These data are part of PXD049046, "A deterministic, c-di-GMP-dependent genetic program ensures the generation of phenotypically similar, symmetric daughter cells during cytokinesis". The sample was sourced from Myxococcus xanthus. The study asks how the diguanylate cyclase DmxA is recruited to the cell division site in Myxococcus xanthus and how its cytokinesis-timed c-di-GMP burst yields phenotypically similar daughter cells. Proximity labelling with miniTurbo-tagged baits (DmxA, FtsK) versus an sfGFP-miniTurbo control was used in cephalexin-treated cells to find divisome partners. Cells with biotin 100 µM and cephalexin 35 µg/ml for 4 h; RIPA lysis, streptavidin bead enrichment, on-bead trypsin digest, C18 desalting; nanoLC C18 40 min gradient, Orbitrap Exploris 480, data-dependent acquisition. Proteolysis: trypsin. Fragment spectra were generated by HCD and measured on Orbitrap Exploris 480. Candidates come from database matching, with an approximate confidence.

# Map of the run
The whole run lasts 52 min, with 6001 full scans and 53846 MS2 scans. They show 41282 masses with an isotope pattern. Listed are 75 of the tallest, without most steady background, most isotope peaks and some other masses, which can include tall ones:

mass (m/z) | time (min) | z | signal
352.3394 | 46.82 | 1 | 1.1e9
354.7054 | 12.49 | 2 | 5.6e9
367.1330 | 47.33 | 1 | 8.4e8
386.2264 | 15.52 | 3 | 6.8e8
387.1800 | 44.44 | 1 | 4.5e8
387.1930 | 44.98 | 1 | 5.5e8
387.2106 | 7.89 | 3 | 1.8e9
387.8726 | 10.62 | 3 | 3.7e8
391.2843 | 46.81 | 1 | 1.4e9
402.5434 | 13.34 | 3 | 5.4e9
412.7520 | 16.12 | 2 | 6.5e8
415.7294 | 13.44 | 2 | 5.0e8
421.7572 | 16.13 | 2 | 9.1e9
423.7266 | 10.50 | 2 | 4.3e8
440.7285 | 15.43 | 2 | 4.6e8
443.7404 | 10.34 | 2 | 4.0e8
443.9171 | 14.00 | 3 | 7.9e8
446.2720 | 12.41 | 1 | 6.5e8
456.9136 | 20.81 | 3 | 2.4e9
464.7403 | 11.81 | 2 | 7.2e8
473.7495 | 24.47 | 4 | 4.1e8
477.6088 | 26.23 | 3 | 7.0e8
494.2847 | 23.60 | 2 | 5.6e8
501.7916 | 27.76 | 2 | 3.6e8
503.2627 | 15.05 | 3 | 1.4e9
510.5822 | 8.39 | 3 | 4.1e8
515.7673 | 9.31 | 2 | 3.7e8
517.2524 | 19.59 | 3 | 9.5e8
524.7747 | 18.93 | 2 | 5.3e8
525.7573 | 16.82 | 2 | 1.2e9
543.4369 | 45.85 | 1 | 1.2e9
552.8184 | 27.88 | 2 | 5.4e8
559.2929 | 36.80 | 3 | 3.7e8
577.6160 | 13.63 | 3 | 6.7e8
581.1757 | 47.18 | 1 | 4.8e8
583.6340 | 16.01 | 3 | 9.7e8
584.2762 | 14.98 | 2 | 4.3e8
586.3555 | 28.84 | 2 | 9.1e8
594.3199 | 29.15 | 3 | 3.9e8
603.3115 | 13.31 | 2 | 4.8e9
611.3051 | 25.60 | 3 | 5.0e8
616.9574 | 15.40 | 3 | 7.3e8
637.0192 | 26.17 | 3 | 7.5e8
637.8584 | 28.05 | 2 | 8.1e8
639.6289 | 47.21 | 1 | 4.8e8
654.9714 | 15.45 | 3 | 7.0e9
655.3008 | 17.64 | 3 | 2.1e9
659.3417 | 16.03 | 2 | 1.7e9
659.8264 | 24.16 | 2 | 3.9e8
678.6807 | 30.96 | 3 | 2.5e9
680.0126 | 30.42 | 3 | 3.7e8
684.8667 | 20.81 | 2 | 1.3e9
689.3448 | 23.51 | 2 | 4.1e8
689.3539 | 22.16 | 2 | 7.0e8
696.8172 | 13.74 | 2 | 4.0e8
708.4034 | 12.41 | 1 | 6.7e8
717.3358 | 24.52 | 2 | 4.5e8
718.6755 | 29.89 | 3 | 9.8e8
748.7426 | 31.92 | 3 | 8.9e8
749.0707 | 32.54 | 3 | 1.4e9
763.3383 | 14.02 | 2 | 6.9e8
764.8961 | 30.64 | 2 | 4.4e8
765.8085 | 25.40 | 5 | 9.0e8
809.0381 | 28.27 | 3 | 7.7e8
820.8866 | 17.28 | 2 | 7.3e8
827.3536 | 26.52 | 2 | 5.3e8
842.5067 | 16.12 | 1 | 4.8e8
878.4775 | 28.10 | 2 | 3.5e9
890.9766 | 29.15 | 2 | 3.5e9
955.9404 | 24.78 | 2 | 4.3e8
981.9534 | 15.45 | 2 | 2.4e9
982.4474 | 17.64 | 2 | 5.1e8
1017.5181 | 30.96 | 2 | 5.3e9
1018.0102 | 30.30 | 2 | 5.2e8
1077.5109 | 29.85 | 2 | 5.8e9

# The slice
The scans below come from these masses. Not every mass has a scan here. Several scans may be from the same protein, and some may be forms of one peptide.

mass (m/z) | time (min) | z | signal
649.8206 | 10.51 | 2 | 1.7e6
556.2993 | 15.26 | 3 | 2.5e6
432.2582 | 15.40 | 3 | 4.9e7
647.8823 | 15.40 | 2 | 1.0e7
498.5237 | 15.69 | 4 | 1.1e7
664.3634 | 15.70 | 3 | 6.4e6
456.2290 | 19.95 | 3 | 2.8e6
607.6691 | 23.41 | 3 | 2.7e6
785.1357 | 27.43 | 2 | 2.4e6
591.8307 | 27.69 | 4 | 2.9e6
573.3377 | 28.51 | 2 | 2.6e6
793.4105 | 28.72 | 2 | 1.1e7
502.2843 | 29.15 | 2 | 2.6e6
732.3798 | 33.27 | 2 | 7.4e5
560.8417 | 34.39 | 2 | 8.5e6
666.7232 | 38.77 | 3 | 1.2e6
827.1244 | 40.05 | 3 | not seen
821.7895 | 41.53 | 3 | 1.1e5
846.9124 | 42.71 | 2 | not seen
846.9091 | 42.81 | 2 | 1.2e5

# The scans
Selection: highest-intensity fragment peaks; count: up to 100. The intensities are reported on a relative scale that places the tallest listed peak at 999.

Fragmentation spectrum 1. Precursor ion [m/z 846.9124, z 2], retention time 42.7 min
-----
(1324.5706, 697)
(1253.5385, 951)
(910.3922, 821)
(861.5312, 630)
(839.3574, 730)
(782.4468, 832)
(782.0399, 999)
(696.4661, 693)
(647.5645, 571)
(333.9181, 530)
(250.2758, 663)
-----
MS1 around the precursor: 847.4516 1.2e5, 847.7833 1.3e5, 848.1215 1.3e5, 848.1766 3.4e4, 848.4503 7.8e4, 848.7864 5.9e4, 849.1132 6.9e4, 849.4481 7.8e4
Putative IDs:
  IAALADDLAMAMEAMR: high
Peak assignments: 839.3574 -> y7+, 910.3922 -> y8+, 1253.5385 -> y11+, 1324.5706 -> y12+

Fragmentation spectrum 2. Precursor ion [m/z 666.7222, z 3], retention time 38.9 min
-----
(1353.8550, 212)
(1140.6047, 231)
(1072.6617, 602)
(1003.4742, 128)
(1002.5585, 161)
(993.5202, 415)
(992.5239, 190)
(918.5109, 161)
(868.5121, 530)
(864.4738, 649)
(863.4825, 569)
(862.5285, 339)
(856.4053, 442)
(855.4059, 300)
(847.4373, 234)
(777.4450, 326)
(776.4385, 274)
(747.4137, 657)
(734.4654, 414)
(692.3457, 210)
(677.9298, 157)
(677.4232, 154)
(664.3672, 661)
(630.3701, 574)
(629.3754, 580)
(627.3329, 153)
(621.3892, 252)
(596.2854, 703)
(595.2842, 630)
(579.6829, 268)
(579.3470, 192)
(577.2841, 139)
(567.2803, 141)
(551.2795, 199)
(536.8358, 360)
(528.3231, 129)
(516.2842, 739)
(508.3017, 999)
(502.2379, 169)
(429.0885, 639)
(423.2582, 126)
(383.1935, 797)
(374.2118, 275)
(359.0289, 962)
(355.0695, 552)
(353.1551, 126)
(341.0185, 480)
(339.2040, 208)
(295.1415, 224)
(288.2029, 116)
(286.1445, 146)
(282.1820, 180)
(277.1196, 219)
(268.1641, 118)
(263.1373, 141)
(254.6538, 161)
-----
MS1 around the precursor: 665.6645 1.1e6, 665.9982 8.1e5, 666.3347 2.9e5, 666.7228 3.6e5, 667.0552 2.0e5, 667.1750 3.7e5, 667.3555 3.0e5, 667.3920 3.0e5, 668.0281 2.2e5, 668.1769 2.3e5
Putative IDs:
  VYPGLDPALPLQLLPHVR: high
Peak assignments: 254.6538 -> y4++, 263.1373 -> b2+, 268.1641 -> internal PGL, 282.1820 -> internal PAL, 339.2040 -> internal PLQ, 383.1935 -> internal PGLD, 423.2582 -> y7-NH3++, 508.3017 -> y4+, 528.3231 -> y9-NH3++, 536.8358 -> y9++, 551.2795 -> internal PGLDPA, 579.3470 -> y16+++, 579.6829 -> y16+++ isotope, 621.3892 -> y5+, 677.4232 -> y12++, 677.9298 -> y12++ isotope, 734.4654 -> y6+, 862.5285 -> y7+, 868.5121 -> y16++, 1072.6617 -> y9+, 1353.8550 -> y12+
Another precursor seems to contribute: THNLEPYFESFINNLR/3 at m/z 665.33, with 288.2029 -> y2+, 353.1551 -> b3+, 595.2842 -> b5+, 629.3754 -> y5+, 776.4385 -> y6+, 855.4059 -> b7+, 992.5239 -> y8+

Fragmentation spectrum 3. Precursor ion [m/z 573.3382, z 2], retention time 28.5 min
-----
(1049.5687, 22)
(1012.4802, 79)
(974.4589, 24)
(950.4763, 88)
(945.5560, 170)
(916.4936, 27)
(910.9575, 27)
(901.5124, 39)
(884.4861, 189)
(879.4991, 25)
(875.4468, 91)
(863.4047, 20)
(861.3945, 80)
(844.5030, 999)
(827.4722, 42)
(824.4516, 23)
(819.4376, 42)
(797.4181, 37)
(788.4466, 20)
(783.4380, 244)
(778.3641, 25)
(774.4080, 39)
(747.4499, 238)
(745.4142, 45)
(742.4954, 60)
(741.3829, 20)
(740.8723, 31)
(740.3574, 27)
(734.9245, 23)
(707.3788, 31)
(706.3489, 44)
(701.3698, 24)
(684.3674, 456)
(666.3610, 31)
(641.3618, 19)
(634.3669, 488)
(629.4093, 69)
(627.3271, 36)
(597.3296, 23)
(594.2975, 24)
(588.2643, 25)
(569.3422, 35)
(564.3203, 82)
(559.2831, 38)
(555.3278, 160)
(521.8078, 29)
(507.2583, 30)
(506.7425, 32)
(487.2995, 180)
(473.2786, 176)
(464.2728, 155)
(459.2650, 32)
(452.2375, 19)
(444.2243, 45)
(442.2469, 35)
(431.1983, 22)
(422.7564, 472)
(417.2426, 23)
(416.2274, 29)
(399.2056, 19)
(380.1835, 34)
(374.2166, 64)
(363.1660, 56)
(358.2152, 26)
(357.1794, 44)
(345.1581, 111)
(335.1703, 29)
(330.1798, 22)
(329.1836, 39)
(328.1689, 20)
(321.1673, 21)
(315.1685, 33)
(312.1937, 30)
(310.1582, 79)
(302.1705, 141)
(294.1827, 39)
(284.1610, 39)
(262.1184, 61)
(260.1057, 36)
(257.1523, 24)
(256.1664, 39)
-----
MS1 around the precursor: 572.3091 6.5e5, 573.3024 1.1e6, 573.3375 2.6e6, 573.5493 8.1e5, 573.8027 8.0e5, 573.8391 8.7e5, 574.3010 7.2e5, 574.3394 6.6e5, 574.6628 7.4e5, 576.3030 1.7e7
Putative IDs:
  SLTPLFLQAR: very high
Peak assignments: 284.1610 -> b3-H2O+, 294.1827 -> internal LTP-H2O, 302.1705 -> b3+, 312.1937 -> internal LTP, 358.2152 -> internal PLF, 374.2166 -> y3+, 422.7564 -> y7++, 464.2728 -> y8-H2O++, 473.2786 -> y8++, 487.2995 -> y4+, 634.3669 -> y5+, 641.3618 -> b6-H2O+, 747.4499 -> y6+, 827.4722 -> y7-NH3+, 844.5030 -> y7+, 945.5560 -> y8+

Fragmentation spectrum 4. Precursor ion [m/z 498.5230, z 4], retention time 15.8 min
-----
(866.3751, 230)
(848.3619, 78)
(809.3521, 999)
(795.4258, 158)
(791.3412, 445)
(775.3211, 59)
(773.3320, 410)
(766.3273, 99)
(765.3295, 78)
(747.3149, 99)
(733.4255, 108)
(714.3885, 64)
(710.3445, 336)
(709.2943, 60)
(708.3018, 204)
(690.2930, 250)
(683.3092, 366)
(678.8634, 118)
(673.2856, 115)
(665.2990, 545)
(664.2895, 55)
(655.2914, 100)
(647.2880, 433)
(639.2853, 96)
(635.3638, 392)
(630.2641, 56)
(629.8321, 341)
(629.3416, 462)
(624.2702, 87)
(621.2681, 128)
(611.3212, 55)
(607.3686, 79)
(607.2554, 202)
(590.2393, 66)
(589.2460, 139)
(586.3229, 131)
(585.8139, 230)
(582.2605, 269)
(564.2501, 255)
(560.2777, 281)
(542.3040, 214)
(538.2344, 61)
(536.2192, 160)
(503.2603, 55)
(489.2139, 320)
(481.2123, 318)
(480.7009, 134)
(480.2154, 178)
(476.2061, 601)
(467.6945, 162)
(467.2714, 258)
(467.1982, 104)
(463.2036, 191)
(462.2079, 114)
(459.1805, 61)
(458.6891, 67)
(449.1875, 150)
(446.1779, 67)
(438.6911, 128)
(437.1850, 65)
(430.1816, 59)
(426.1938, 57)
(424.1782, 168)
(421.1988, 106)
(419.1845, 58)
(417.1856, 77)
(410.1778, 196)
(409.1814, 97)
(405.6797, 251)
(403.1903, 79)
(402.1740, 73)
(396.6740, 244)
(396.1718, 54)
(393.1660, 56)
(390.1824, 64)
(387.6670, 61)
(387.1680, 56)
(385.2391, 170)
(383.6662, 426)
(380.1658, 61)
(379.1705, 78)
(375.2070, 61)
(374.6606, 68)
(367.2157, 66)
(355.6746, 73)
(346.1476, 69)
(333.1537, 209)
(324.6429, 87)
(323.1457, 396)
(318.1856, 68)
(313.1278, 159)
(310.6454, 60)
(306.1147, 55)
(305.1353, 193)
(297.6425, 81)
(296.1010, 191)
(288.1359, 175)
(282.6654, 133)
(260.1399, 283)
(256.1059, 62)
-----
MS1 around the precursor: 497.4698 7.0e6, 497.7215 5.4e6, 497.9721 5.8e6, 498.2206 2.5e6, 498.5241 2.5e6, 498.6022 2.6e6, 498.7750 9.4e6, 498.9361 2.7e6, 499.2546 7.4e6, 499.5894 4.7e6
Putative IDs:
  ARPAAPAVSSGAADERVPLR: high
Peak assignments: 282.6654 -> b6++, 318.1856 -> b7++, 385.2391 -> y6++, 467.2714 -> b5+, 503.2603 -> b16+++, 542.3040 -> y10++, 585.8139 -> y11++, 607.3686 -> a7+, 629.3416 -> y12++, 635.3638 -> b7+, 678.8634 -> y13++, 714.3885 -> y14++

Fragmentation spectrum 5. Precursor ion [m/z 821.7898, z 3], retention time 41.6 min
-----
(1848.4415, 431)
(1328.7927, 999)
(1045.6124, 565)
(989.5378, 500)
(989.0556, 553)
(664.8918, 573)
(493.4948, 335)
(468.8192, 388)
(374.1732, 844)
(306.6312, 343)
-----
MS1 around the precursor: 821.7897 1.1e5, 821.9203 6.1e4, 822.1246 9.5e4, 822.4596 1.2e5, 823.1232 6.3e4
Putative IDs:
  MLELSVYEGIPHLLLPVVTDPK: low
Peak assignments: 374.1732 -> b3+, 664.8918 -> y12++, 989.0556 -> y18++, 1045.6124 -> y19++, 1328.7927 -> y12+

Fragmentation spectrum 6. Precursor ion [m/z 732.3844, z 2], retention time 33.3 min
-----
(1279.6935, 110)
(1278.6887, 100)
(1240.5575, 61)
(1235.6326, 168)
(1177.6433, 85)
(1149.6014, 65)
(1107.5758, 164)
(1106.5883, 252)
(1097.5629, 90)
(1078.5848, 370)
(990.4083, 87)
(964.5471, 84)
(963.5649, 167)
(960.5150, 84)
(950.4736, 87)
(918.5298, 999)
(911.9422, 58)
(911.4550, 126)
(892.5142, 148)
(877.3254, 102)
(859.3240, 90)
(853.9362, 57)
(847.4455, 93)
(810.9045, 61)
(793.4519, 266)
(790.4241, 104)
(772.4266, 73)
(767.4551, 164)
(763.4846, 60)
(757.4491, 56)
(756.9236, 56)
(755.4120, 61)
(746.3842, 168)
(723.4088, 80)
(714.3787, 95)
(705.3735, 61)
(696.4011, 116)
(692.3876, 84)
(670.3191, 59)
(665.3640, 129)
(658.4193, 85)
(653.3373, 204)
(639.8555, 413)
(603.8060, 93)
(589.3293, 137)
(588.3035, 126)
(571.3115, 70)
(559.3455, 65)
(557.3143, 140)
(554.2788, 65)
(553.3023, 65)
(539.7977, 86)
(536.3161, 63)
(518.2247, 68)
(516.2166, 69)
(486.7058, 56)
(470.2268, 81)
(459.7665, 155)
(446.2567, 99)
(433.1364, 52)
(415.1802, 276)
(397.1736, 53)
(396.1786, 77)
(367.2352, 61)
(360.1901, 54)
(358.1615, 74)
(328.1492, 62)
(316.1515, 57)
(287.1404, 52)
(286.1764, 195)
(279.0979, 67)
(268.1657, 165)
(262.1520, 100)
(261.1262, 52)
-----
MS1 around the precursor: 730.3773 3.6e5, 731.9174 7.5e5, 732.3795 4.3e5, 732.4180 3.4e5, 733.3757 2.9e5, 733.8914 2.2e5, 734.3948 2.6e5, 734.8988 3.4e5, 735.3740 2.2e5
Putative IDs:
  DIEGMPYVLDLAK: high
Peak assignments: 358.1615 -> b3+, 360.1901 -> internal PYV, 397.1736 -> b4-H2O+, 415.1802 -> b4+, 446.2567 -> y4+, 459.7665 -> y8++, 559.3455 -> y5+, 588.3035 -> internal PYVLD, 658.4193 -> y6+, 918.5298 -> y8+, 1106.5883 -> y10+, 1235.6326 -> y11+

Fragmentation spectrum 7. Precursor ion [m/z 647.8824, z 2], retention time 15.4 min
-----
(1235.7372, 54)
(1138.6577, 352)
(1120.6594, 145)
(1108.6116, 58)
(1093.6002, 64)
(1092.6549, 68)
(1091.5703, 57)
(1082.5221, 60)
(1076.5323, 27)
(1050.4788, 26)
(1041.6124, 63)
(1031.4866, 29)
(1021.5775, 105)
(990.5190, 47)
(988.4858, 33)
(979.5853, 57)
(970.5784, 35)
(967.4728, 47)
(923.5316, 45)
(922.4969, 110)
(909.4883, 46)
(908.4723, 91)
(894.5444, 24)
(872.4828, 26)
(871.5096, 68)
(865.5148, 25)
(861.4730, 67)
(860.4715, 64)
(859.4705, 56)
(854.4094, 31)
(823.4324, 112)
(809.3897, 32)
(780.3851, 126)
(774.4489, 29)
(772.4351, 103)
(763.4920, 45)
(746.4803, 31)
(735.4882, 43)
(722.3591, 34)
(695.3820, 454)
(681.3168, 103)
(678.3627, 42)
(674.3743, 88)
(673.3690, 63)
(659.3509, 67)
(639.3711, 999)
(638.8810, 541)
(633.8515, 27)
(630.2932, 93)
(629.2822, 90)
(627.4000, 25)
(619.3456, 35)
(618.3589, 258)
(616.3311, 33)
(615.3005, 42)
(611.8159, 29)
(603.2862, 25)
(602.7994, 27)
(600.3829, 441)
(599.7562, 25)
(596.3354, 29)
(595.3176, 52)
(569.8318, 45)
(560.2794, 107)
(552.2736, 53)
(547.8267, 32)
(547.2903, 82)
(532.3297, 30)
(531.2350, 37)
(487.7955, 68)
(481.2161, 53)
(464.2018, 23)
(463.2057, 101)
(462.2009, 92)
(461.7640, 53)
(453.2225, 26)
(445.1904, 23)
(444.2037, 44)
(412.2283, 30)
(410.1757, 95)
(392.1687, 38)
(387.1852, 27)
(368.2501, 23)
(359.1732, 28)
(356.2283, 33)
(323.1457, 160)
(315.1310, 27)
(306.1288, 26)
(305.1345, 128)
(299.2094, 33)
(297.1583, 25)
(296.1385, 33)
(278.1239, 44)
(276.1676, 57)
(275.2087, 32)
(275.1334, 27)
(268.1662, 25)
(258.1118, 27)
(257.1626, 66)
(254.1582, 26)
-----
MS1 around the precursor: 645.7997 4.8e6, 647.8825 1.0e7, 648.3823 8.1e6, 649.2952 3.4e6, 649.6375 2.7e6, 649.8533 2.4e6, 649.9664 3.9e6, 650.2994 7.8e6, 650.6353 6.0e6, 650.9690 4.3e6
Putative IDs:
  RPAVVGDQVVVR: very high
Peak assignments: 254.1582 -> b2+, 257.1626 -> y2-NH3+, 268.1662 -> internal PAV, 356.2283 -> y3-NH3+, 412.2283 -> b8++, 461.7640 -> b9++, 569.8318 -> y11++, 600.3829 -> y5+, 638.8810 -> p-H2O++, 639.3711 -> p-NH3++, 678.3627 -> b7-NH3+, 695.3820 -> b7+, 772.4351 -> y7+, 823.4324 -> b8+, 871.5096 -> y8+, 922.4969 -> b9+, 970.5784 -> y9+, 1021.5775 -> b10+, 1041.6124 -> y10+, 1092.6549 -> a11+, 1120.6594 -> b11+, 1138.6577 -> y11+

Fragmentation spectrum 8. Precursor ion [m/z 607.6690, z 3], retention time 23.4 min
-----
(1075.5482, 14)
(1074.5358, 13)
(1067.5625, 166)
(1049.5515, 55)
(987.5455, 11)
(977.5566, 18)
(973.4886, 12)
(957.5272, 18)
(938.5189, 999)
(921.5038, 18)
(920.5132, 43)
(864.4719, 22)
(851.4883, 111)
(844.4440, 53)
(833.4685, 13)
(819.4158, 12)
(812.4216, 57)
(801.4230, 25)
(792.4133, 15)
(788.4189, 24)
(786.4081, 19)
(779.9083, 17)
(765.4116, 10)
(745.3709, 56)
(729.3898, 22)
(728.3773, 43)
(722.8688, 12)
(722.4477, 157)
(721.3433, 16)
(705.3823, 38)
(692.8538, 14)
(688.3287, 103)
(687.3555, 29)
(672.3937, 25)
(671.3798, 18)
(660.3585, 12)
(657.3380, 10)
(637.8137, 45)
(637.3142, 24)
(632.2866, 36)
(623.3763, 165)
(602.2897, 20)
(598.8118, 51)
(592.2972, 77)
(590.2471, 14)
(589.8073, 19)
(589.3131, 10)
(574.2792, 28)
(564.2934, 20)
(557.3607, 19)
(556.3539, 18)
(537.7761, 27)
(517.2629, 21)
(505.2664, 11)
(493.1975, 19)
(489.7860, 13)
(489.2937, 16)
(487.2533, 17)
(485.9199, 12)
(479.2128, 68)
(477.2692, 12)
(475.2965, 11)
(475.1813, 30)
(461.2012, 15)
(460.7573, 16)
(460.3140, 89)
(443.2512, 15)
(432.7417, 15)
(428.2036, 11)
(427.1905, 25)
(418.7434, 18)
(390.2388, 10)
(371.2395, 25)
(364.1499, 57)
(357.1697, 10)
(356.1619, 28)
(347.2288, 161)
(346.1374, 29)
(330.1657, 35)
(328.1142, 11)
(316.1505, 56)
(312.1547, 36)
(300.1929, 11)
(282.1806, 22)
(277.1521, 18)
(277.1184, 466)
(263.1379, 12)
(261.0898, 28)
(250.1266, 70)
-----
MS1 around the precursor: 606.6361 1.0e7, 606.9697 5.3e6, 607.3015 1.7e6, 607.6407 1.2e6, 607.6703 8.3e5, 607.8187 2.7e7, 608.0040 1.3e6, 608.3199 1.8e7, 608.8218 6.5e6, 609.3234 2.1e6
Putative IDs:
  AKPK[+226.0776]NVLVLDGESPK: very low
  AK[+226.0776]PKNVLVLDGESPK: very low
Same sequence; the site is what is uncertain.
Peak assignments, assuming the first: 250.1266 -> y5-H2O++, 432.7417 -> b6++, 517.2629 -> y5+, 632.2866 -> y6+, 745.3709 -> y7+, 765.4116 -> b5+, 844.4440 -> y8+, 864.4719 -> b6+, 957.5272 -> y9+, 977.5566 -> b7+

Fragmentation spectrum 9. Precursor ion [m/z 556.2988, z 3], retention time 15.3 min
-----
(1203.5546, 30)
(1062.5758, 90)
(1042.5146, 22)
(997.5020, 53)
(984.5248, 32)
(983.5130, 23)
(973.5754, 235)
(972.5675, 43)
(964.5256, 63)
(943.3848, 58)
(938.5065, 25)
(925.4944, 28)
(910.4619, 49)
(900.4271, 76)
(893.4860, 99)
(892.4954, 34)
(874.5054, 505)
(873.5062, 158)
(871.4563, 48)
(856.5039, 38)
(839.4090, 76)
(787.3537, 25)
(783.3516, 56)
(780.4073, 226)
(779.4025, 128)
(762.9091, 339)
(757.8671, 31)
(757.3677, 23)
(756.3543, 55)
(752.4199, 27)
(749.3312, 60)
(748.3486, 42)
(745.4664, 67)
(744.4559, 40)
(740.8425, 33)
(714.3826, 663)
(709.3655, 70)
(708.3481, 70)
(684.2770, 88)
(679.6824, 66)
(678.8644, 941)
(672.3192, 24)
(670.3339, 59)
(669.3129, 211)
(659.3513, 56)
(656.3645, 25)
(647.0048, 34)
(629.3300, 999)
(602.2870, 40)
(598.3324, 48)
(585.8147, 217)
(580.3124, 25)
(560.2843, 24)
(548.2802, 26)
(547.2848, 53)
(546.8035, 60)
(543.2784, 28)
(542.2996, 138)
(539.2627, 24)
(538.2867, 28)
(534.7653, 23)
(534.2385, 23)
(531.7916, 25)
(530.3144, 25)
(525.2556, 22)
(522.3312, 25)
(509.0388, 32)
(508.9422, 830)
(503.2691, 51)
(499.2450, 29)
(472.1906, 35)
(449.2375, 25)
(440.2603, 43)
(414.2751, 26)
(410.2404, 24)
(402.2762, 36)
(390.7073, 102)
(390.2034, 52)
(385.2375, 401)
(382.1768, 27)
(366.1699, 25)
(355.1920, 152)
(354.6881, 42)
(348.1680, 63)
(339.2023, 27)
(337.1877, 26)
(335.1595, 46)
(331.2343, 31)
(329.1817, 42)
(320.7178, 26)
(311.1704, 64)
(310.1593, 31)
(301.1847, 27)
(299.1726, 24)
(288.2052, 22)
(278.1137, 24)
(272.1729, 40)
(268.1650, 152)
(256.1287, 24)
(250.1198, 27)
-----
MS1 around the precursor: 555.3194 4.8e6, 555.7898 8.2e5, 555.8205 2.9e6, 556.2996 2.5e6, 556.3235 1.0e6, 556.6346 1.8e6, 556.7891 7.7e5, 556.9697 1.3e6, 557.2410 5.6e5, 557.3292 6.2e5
Compared with scan 4, this peptide measures about 324.19 Da lighter. The peaks in common include that scan's y6++, y10++, y11++, y12++, y13++ and y14++. Shifted by that mass: scan 4's b7+ to 311.1704 (b4+ here).
Putative IDs:
  AAPAVSSGAADERVPLR: very high
Peak assignments: 268.1650 -> internal PAV, 288.2052 -> y2+, 311.1704 -> b4+, 320.7178 -> y5++, 339.2023 -> internal APAV, 385.2375 -> y6++, 410.2404 -> b5+, 508.9422 -> y15+++, 542.2996 -> y10++, 585.8147 -> y11++, 629.3300 -> y12++, 678.8644 -> y13++, 714.3826 -> y14++, 762.9091 -> y15++, 938.5065 -> y8-NH3+

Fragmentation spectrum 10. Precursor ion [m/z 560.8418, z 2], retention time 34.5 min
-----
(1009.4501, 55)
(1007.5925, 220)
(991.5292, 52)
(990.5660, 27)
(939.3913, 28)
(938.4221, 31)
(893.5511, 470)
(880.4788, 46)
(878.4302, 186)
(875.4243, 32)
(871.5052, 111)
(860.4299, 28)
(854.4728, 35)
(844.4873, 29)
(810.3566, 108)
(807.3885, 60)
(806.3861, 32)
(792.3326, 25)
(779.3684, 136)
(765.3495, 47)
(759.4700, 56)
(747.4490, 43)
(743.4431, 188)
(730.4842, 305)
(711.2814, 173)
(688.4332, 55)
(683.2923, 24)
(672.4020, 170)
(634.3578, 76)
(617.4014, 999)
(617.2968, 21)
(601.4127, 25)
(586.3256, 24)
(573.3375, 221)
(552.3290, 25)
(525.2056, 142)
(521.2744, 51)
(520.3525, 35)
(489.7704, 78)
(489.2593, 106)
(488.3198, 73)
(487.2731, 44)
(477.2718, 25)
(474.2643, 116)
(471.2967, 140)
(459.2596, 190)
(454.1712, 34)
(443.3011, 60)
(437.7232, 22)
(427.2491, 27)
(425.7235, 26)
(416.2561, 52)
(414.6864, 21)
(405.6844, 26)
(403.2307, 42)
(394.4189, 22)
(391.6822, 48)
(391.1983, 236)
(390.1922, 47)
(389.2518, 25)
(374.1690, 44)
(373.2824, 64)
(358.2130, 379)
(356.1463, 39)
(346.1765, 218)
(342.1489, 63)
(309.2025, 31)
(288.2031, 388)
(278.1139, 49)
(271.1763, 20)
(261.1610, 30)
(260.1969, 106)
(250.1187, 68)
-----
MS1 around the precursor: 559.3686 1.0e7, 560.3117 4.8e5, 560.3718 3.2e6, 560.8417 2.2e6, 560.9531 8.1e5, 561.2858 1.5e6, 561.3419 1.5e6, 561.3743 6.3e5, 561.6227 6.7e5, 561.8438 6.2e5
Putative IDs:
  LNYLPFIIK: very high
Peak assignments: 260.1969 -> y2+, 309.2025 -> y5++, 358.2130 -> internal LPF, 373.2824 -> y3+, 374.1690 -> b3-NH3+, 391.1983 -> b3+, 471.2967 -> internal LPFI, 520.3525 -> y4+, 521.2744 -> internal YLPF, 552.3290 -> p-NH3++, 617.4014 -> y5+, 730.4842 -> y6+, 893.5511 -> y7+, 990.5660 -> y8-NH3+, 1007.5925 -> y8+
Another precursor seems to contribute: SDHNAWVQAVVADLR/3 at m/z 560.95, with 288.2031 -> y2+, 403.2307 -> y3+, 454.1712 -> b4+, 474.2643 -> y4+, 525.2056 -> b5+, 573.3375 -> y5+, 672.4020 -> y6+, 711.2814 -> b6+, 743.4431 -> y7+, 810.3566 -> b7+, 871.5052 -> y8+, 1009.4501 -> b9+

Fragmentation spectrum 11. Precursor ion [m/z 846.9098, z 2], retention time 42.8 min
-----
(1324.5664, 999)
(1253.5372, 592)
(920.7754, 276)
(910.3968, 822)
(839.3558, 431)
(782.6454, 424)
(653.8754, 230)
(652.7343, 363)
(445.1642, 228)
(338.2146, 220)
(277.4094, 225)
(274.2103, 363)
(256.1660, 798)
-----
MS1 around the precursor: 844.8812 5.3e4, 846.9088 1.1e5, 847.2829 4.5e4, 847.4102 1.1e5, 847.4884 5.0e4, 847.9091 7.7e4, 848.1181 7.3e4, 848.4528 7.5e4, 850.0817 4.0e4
The same precursor as scan 1 and at about the same time. Recurring here: that scan's y7+, y8+, y11+ and y12+.
Putative IDs:
  IAALADDLAMAMEAMR: high
Peak assignments: 256.1660 -> b3+, 839.3558 -> y7+, 910.3968 -> y8+, 1253.5372 -> y11+, 1324.5664 -> y12+

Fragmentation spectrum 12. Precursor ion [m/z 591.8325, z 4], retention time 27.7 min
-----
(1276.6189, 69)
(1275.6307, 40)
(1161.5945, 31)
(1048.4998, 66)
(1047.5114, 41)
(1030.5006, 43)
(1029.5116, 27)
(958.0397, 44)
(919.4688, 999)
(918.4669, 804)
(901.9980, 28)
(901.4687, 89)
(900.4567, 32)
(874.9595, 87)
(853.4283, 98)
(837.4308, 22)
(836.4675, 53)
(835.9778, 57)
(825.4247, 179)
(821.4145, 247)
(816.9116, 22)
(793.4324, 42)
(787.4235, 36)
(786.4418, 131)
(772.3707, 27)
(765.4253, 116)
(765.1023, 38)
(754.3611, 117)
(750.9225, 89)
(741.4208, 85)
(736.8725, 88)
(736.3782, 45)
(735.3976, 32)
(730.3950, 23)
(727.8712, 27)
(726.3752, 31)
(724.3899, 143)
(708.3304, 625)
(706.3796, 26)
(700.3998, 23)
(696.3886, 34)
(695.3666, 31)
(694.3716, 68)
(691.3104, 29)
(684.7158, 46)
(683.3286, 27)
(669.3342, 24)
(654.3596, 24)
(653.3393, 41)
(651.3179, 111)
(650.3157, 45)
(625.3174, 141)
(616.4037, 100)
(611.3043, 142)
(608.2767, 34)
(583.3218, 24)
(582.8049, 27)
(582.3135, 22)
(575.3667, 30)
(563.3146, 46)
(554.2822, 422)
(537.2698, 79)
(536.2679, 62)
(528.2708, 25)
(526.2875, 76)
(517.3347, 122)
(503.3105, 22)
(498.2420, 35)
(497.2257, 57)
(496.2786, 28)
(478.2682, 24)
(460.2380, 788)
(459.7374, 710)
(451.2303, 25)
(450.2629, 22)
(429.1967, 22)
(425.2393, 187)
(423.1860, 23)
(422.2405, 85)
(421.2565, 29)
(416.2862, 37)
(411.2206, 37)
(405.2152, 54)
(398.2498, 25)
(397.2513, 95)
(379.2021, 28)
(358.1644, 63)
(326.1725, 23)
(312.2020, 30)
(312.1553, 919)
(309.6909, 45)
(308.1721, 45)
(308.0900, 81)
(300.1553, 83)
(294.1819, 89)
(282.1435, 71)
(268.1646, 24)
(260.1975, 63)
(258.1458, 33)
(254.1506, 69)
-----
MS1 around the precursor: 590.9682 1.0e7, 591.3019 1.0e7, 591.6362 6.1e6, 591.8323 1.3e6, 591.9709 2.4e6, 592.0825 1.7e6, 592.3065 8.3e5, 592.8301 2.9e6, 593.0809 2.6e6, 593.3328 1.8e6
Putative IDs:
  AAGIHLMVATQRPSTDVVTGVIK: high
Peak assignments: 260.1975 -> y2+, 416.2862 -> y4+, 517.3347 -> y5+, 616.4037 -> y6+, 684.7158 -> y19+++, 694.3716 -> b7+, 700.3998 -> y13++, 741.4208 -> y21+++, 750.9225 -> y14++, 765.1023 -> y22+++, 786.4418 -> y15++, 793.4324 -> b8+, 816.9116 -> b16-NH3++, 825.4247 -> b16++, 835.9778 -> y16++, 874.9595 -> b17++, 958.0397 -> y18++
Another precursor seems to contribute: EAVPVDLEPLGNDQFK/3 at m/z 590.97, with 294.1819 -> y2+, 300.1553 -> b3+, 422.2405 -> y3+, 496.2786 -> b5+, 537.2698 -> y4+, 611.3043 -> b6+, 708.3304 -> y6+, 724.3899 -> b7+, 821.4145 -> y7+, 853.4283 -> b8+, 918.4669 -> y8+, 1047.5114 -> y9+, 1275.6307 -> y11+

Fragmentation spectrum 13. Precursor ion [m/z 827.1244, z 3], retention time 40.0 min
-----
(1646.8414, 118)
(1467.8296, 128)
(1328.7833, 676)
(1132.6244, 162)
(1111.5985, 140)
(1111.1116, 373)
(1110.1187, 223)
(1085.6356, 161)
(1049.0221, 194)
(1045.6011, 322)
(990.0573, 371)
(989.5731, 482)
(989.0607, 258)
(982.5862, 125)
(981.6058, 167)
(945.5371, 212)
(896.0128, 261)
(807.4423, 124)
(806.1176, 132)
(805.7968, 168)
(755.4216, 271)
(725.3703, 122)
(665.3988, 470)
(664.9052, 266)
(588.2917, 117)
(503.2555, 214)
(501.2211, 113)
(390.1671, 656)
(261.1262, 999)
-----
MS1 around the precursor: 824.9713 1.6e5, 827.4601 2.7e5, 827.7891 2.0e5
Putative IDs:
  M[+15.9949]LELSVYEGIPHLLLPVVTDPK: high
Peak assignments: 261.1262 -> b2+, 390.1671 -> b3+, 503.2555 -> b4+, 664.9052 -> y12++, 755.4216 -> y7+, 896.0128 -> y16++, 945.5371 -> y17++, 981.6058 -> y9+, 989.0607 -> y18++, 1045.6011 -> y19++, 1110.1187 -> y20++, 1328.7833 -> y12+

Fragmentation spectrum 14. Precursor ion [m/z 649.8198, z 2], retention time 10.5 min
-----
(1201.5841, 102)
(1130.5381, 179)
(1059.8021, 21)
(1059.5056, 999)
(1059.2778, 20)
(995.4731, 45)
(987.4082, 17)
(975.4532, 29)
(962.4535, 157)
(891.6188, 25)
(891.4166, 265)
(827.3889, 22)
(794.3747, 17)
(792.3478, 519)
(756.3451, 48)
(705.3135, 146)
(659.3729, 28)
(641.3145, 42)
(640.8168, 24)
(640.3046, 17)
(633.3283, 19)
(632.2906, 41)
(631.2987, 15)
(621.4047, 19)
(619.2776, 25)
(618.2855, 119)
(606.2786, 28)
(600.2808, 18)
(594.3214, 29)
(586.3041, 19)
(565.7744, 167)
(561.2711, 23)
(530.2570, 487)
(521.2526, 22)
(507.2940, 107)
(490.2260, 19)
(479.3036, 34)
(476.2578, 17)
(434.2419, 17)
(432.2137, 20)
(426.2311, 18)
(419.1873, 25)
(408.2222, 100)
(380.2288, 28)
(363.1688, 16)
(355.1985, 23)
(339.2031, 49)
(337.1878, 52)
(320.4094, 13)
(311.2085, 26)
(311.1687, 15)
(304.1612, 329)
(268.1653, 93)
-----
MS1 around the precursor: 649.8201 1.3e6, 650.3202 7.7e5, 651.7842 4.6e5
Putative IDs:
  PAAPAVSSGAADER: very high
Peak assignments: 268.1653 -> internal PAV, 304.1612 -> y2+, 311.1687 -> internal AAPA, 337.1878 -> b4+, 339.2031 -> internal APAV, 355.1985 -> internal PAVS, 380.2288 -> a5+, 408.2222 -> b5+, 419.1873 -> y3+, 490.2260 -> y4+, 507.2940 -> b6+, 521.2526 -> y11-H2O++, 530.2570 -> y11++, 561.2711 -> y5+, 565.7744 -> y12++, 594.3214 -> b7+, 600.2808 -> y6-H2O+, 618.2855 -> y6+, 640.8168 -> p-H2O++, 641.3145 -> p-NH3++, 705.3135 -> y7+, 792.3478 -> y8+, 891.4166 -> y9+, 962.4535 -> y10+, 995.4731 -> b12+, 1059.5056 -> y11+, 1130.5381 -> y12+, 1201.5841 -> y13+

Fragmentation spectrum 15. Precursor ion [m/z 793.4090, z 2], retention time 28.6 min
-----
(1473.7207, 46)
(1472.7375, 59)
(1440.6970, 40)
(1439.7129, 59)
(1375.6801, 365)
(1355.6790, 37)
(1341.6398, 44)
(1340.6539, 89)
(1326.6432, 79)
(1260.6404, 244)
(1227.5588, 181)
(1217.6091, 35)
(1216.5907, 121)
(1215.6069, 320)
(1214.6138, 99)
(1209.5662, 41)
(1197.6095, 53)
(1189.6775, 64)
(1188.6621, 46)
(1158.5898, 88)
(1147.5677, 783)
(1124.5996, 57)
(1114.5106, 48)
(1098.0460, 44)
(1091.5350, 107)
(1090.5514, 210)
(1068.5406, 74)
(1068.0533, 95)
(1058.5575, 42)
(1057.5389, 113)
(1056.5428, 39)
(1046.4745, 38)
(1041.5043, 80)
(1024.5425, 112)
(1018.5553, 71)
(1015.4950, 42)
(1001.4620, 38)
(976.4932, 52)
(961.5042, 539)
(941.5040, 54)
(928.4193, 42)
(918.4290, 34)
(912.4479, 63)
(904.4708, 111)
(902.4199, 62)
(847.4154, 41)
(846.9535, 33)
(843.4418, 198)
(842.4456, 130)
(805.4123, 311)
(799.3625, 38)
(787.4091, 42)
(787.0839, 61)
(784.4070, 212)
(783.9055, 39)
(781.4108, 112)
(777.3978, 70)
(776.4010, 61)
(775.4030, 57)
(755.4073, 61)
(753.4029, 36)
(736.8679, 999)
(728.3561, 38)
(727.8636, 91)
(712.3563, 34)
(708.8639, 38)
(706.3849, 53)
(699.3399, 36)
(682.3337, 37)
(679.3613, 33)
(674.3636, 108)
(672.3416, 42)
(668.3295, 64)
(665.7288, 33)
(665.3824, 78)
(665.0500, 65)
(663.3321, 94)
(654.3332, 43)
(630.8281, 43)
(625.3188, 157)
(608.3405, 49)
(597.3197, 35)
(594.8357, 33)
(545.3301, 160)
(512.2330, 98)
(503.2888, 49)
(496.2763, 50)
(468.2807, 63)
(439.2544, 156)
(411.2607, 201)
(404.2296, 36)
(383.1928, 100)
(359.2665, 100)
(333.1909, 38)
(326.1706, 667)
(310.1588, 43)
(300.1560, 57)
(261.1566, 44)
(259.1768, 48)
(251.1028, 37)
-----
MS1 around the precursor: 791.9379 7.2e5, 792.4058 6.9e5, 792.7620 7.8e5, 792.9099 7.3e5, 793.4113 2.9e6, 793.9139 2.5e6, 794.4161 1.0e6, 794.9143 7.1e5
Putative IDs:
  LPDLGEGVMEGELVK: very high
Peak assignments: 300.1560 -> internal LGE, 326.1706 -> b3+, 359.2665 -> y3+, 383.1928 -> internal PDLG, 411.2607 -> a4+, 439.2544 -> b4+, 468.2807 -> a5+, 496.2763 -> b5+, 512.2330 -> internal PDLGE, 545.3301 -> y5+, 625.3188 -> b6+, 630.8281 -> y12++, 674.3636 -> y6+, 682.3337 -> b7+, 727.8636 -> y14-H2O++, 728.3561 -> y14-NH3++, 736.8679 -> y14++, 781.4108 -> b8+, 784.4070 -> p-H2O++, 787.4091 -> y7-H2O+, 805.4123 -> y7+, 904.4708 -> y8+, 912.4479 -> b9+, 961.5042 -> y9+, 1041.5043 -> b10+, 1090.5514 -> y10+, 1147.5677 -> y11+, 1227.5588 -> b12+, 1260.6404 -> y12+, 1340.6539 -> b13+, 1375.6801 -> y13+, 1439.7129 -> b14+, 1472.7375 -> y14+

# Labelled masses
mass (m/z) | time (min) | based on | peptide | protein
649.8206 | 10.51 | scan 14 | PAAPAVSSGAADER | Dihydrolipoamide acetyltransferase component of pyruvate dehydrogenase complex (Q9X6X2)
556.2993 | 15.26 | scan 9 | AAPAVSSGAADERVPLR | Dihydrolipoamide acetyltransferase component of pyruvate dehydrogenase complex (Q9X6X2)
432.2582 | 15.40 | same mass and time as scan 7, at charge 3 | RPAVVGDQVVVR | Dihydrolipoamide acetyltransferase component of pyruvate dehydrogenase complex (Q9X6X2)
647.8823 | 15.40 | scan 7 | RPAVVGDQVVVR | Dihydrolipoamide acetyltransferase component of pyruvate dehydrogenase complex (Q9X6X2)
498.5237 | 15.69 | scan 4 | ARPAAPAVSSGAADERVPLR | Dihydrolipoamide acetyltransferase component of pyruvate dehydrogenase complex (Q9X6X2)
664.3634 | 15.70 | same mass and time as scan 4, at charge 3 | ARPAAPAVSSGAADERVPLR | Dihydrolipoamide acetyltransferase component of pyruvate dehydrogenase complex (Q9X6X2)
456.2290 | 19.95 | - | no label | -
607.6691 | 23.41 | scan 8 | AKPK[+226.0776]NVLVLDGESPK (only a guess) | Cell division protein FtsK (A0AAE6KR65), if the peptide is right
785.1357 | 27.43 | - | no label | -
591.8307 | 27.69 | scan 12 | AAGIHLMVATQRPSTDVVTGVIK | Cell division protein FtsK (A0AAE6KR65)
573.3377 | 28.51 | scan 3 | SLTPLFLQAR | asparaginase (A0A7Y4MUL7)
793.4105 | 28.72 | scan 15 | LPDLGEGVMEGELVK | Dihydrolipoamide acetyltransferase component of pyruvate dehydrogenase complex (Q9X6X2)
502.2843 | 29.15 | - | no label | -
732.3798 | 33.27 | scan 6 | DIEGMPYVLDLAK | Cell division protein FtsK (A0AAE6KR65)
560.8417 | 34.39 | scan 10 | LNYLPFIIK | Dihydrolipoamide acetyltransferase component of pyruvate dehydrogenase complex (Q9X6X2)
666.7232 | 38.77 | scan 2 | VYPGLDPALPLQLLPHVR | asparaginase (A0A7Y4MUL7)
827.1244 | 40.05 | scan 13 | M[+15.9949]LELSVYEGIPHLLLPVVTDPK | Cell division protein FtsK (A0AAE6KR65)
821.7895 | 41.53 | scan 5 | MLELSVYEGIPHLLLPVVTDPK (uncertain) | Cell division protein FtsK (A0AAE6KR65), if the peptide is right
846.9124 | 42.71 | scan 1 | IAALADDLAMAMEAMR | Cell division protein FtsK (A0AAE6KR65)
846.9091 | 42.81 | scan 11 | IAALADDLAMAMEAMR | Cell division protein FtsK (A0AAE6KR65)

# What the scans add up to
- Scans 1, 6, 11, 12 and 13: 4 peptides of Cell division protein FtsK (BHS09_07210, A0AAE6KR65). These scans cover residues 570-585, 635-647, 690-711 and 875-897 of its 1063 residues. Scans 5 and 8 may belong here too.
- Scans 2 and 3: 2 peptides of asparaginase (HNV28_31760, A0A7Y4MUL7). These scans cover residues 208-225 and 246-255 of its 353 residues.
- Scans 4, 7, 9, 10, 14 and 15: 6 peptides of Dihydrolipoamide acetyltransferase component of pyruvate dehydrogenase complex (Q9X6X2). These scans cover residues 8-22, 170-189, 240-248 and 364-375 of its 416 residues.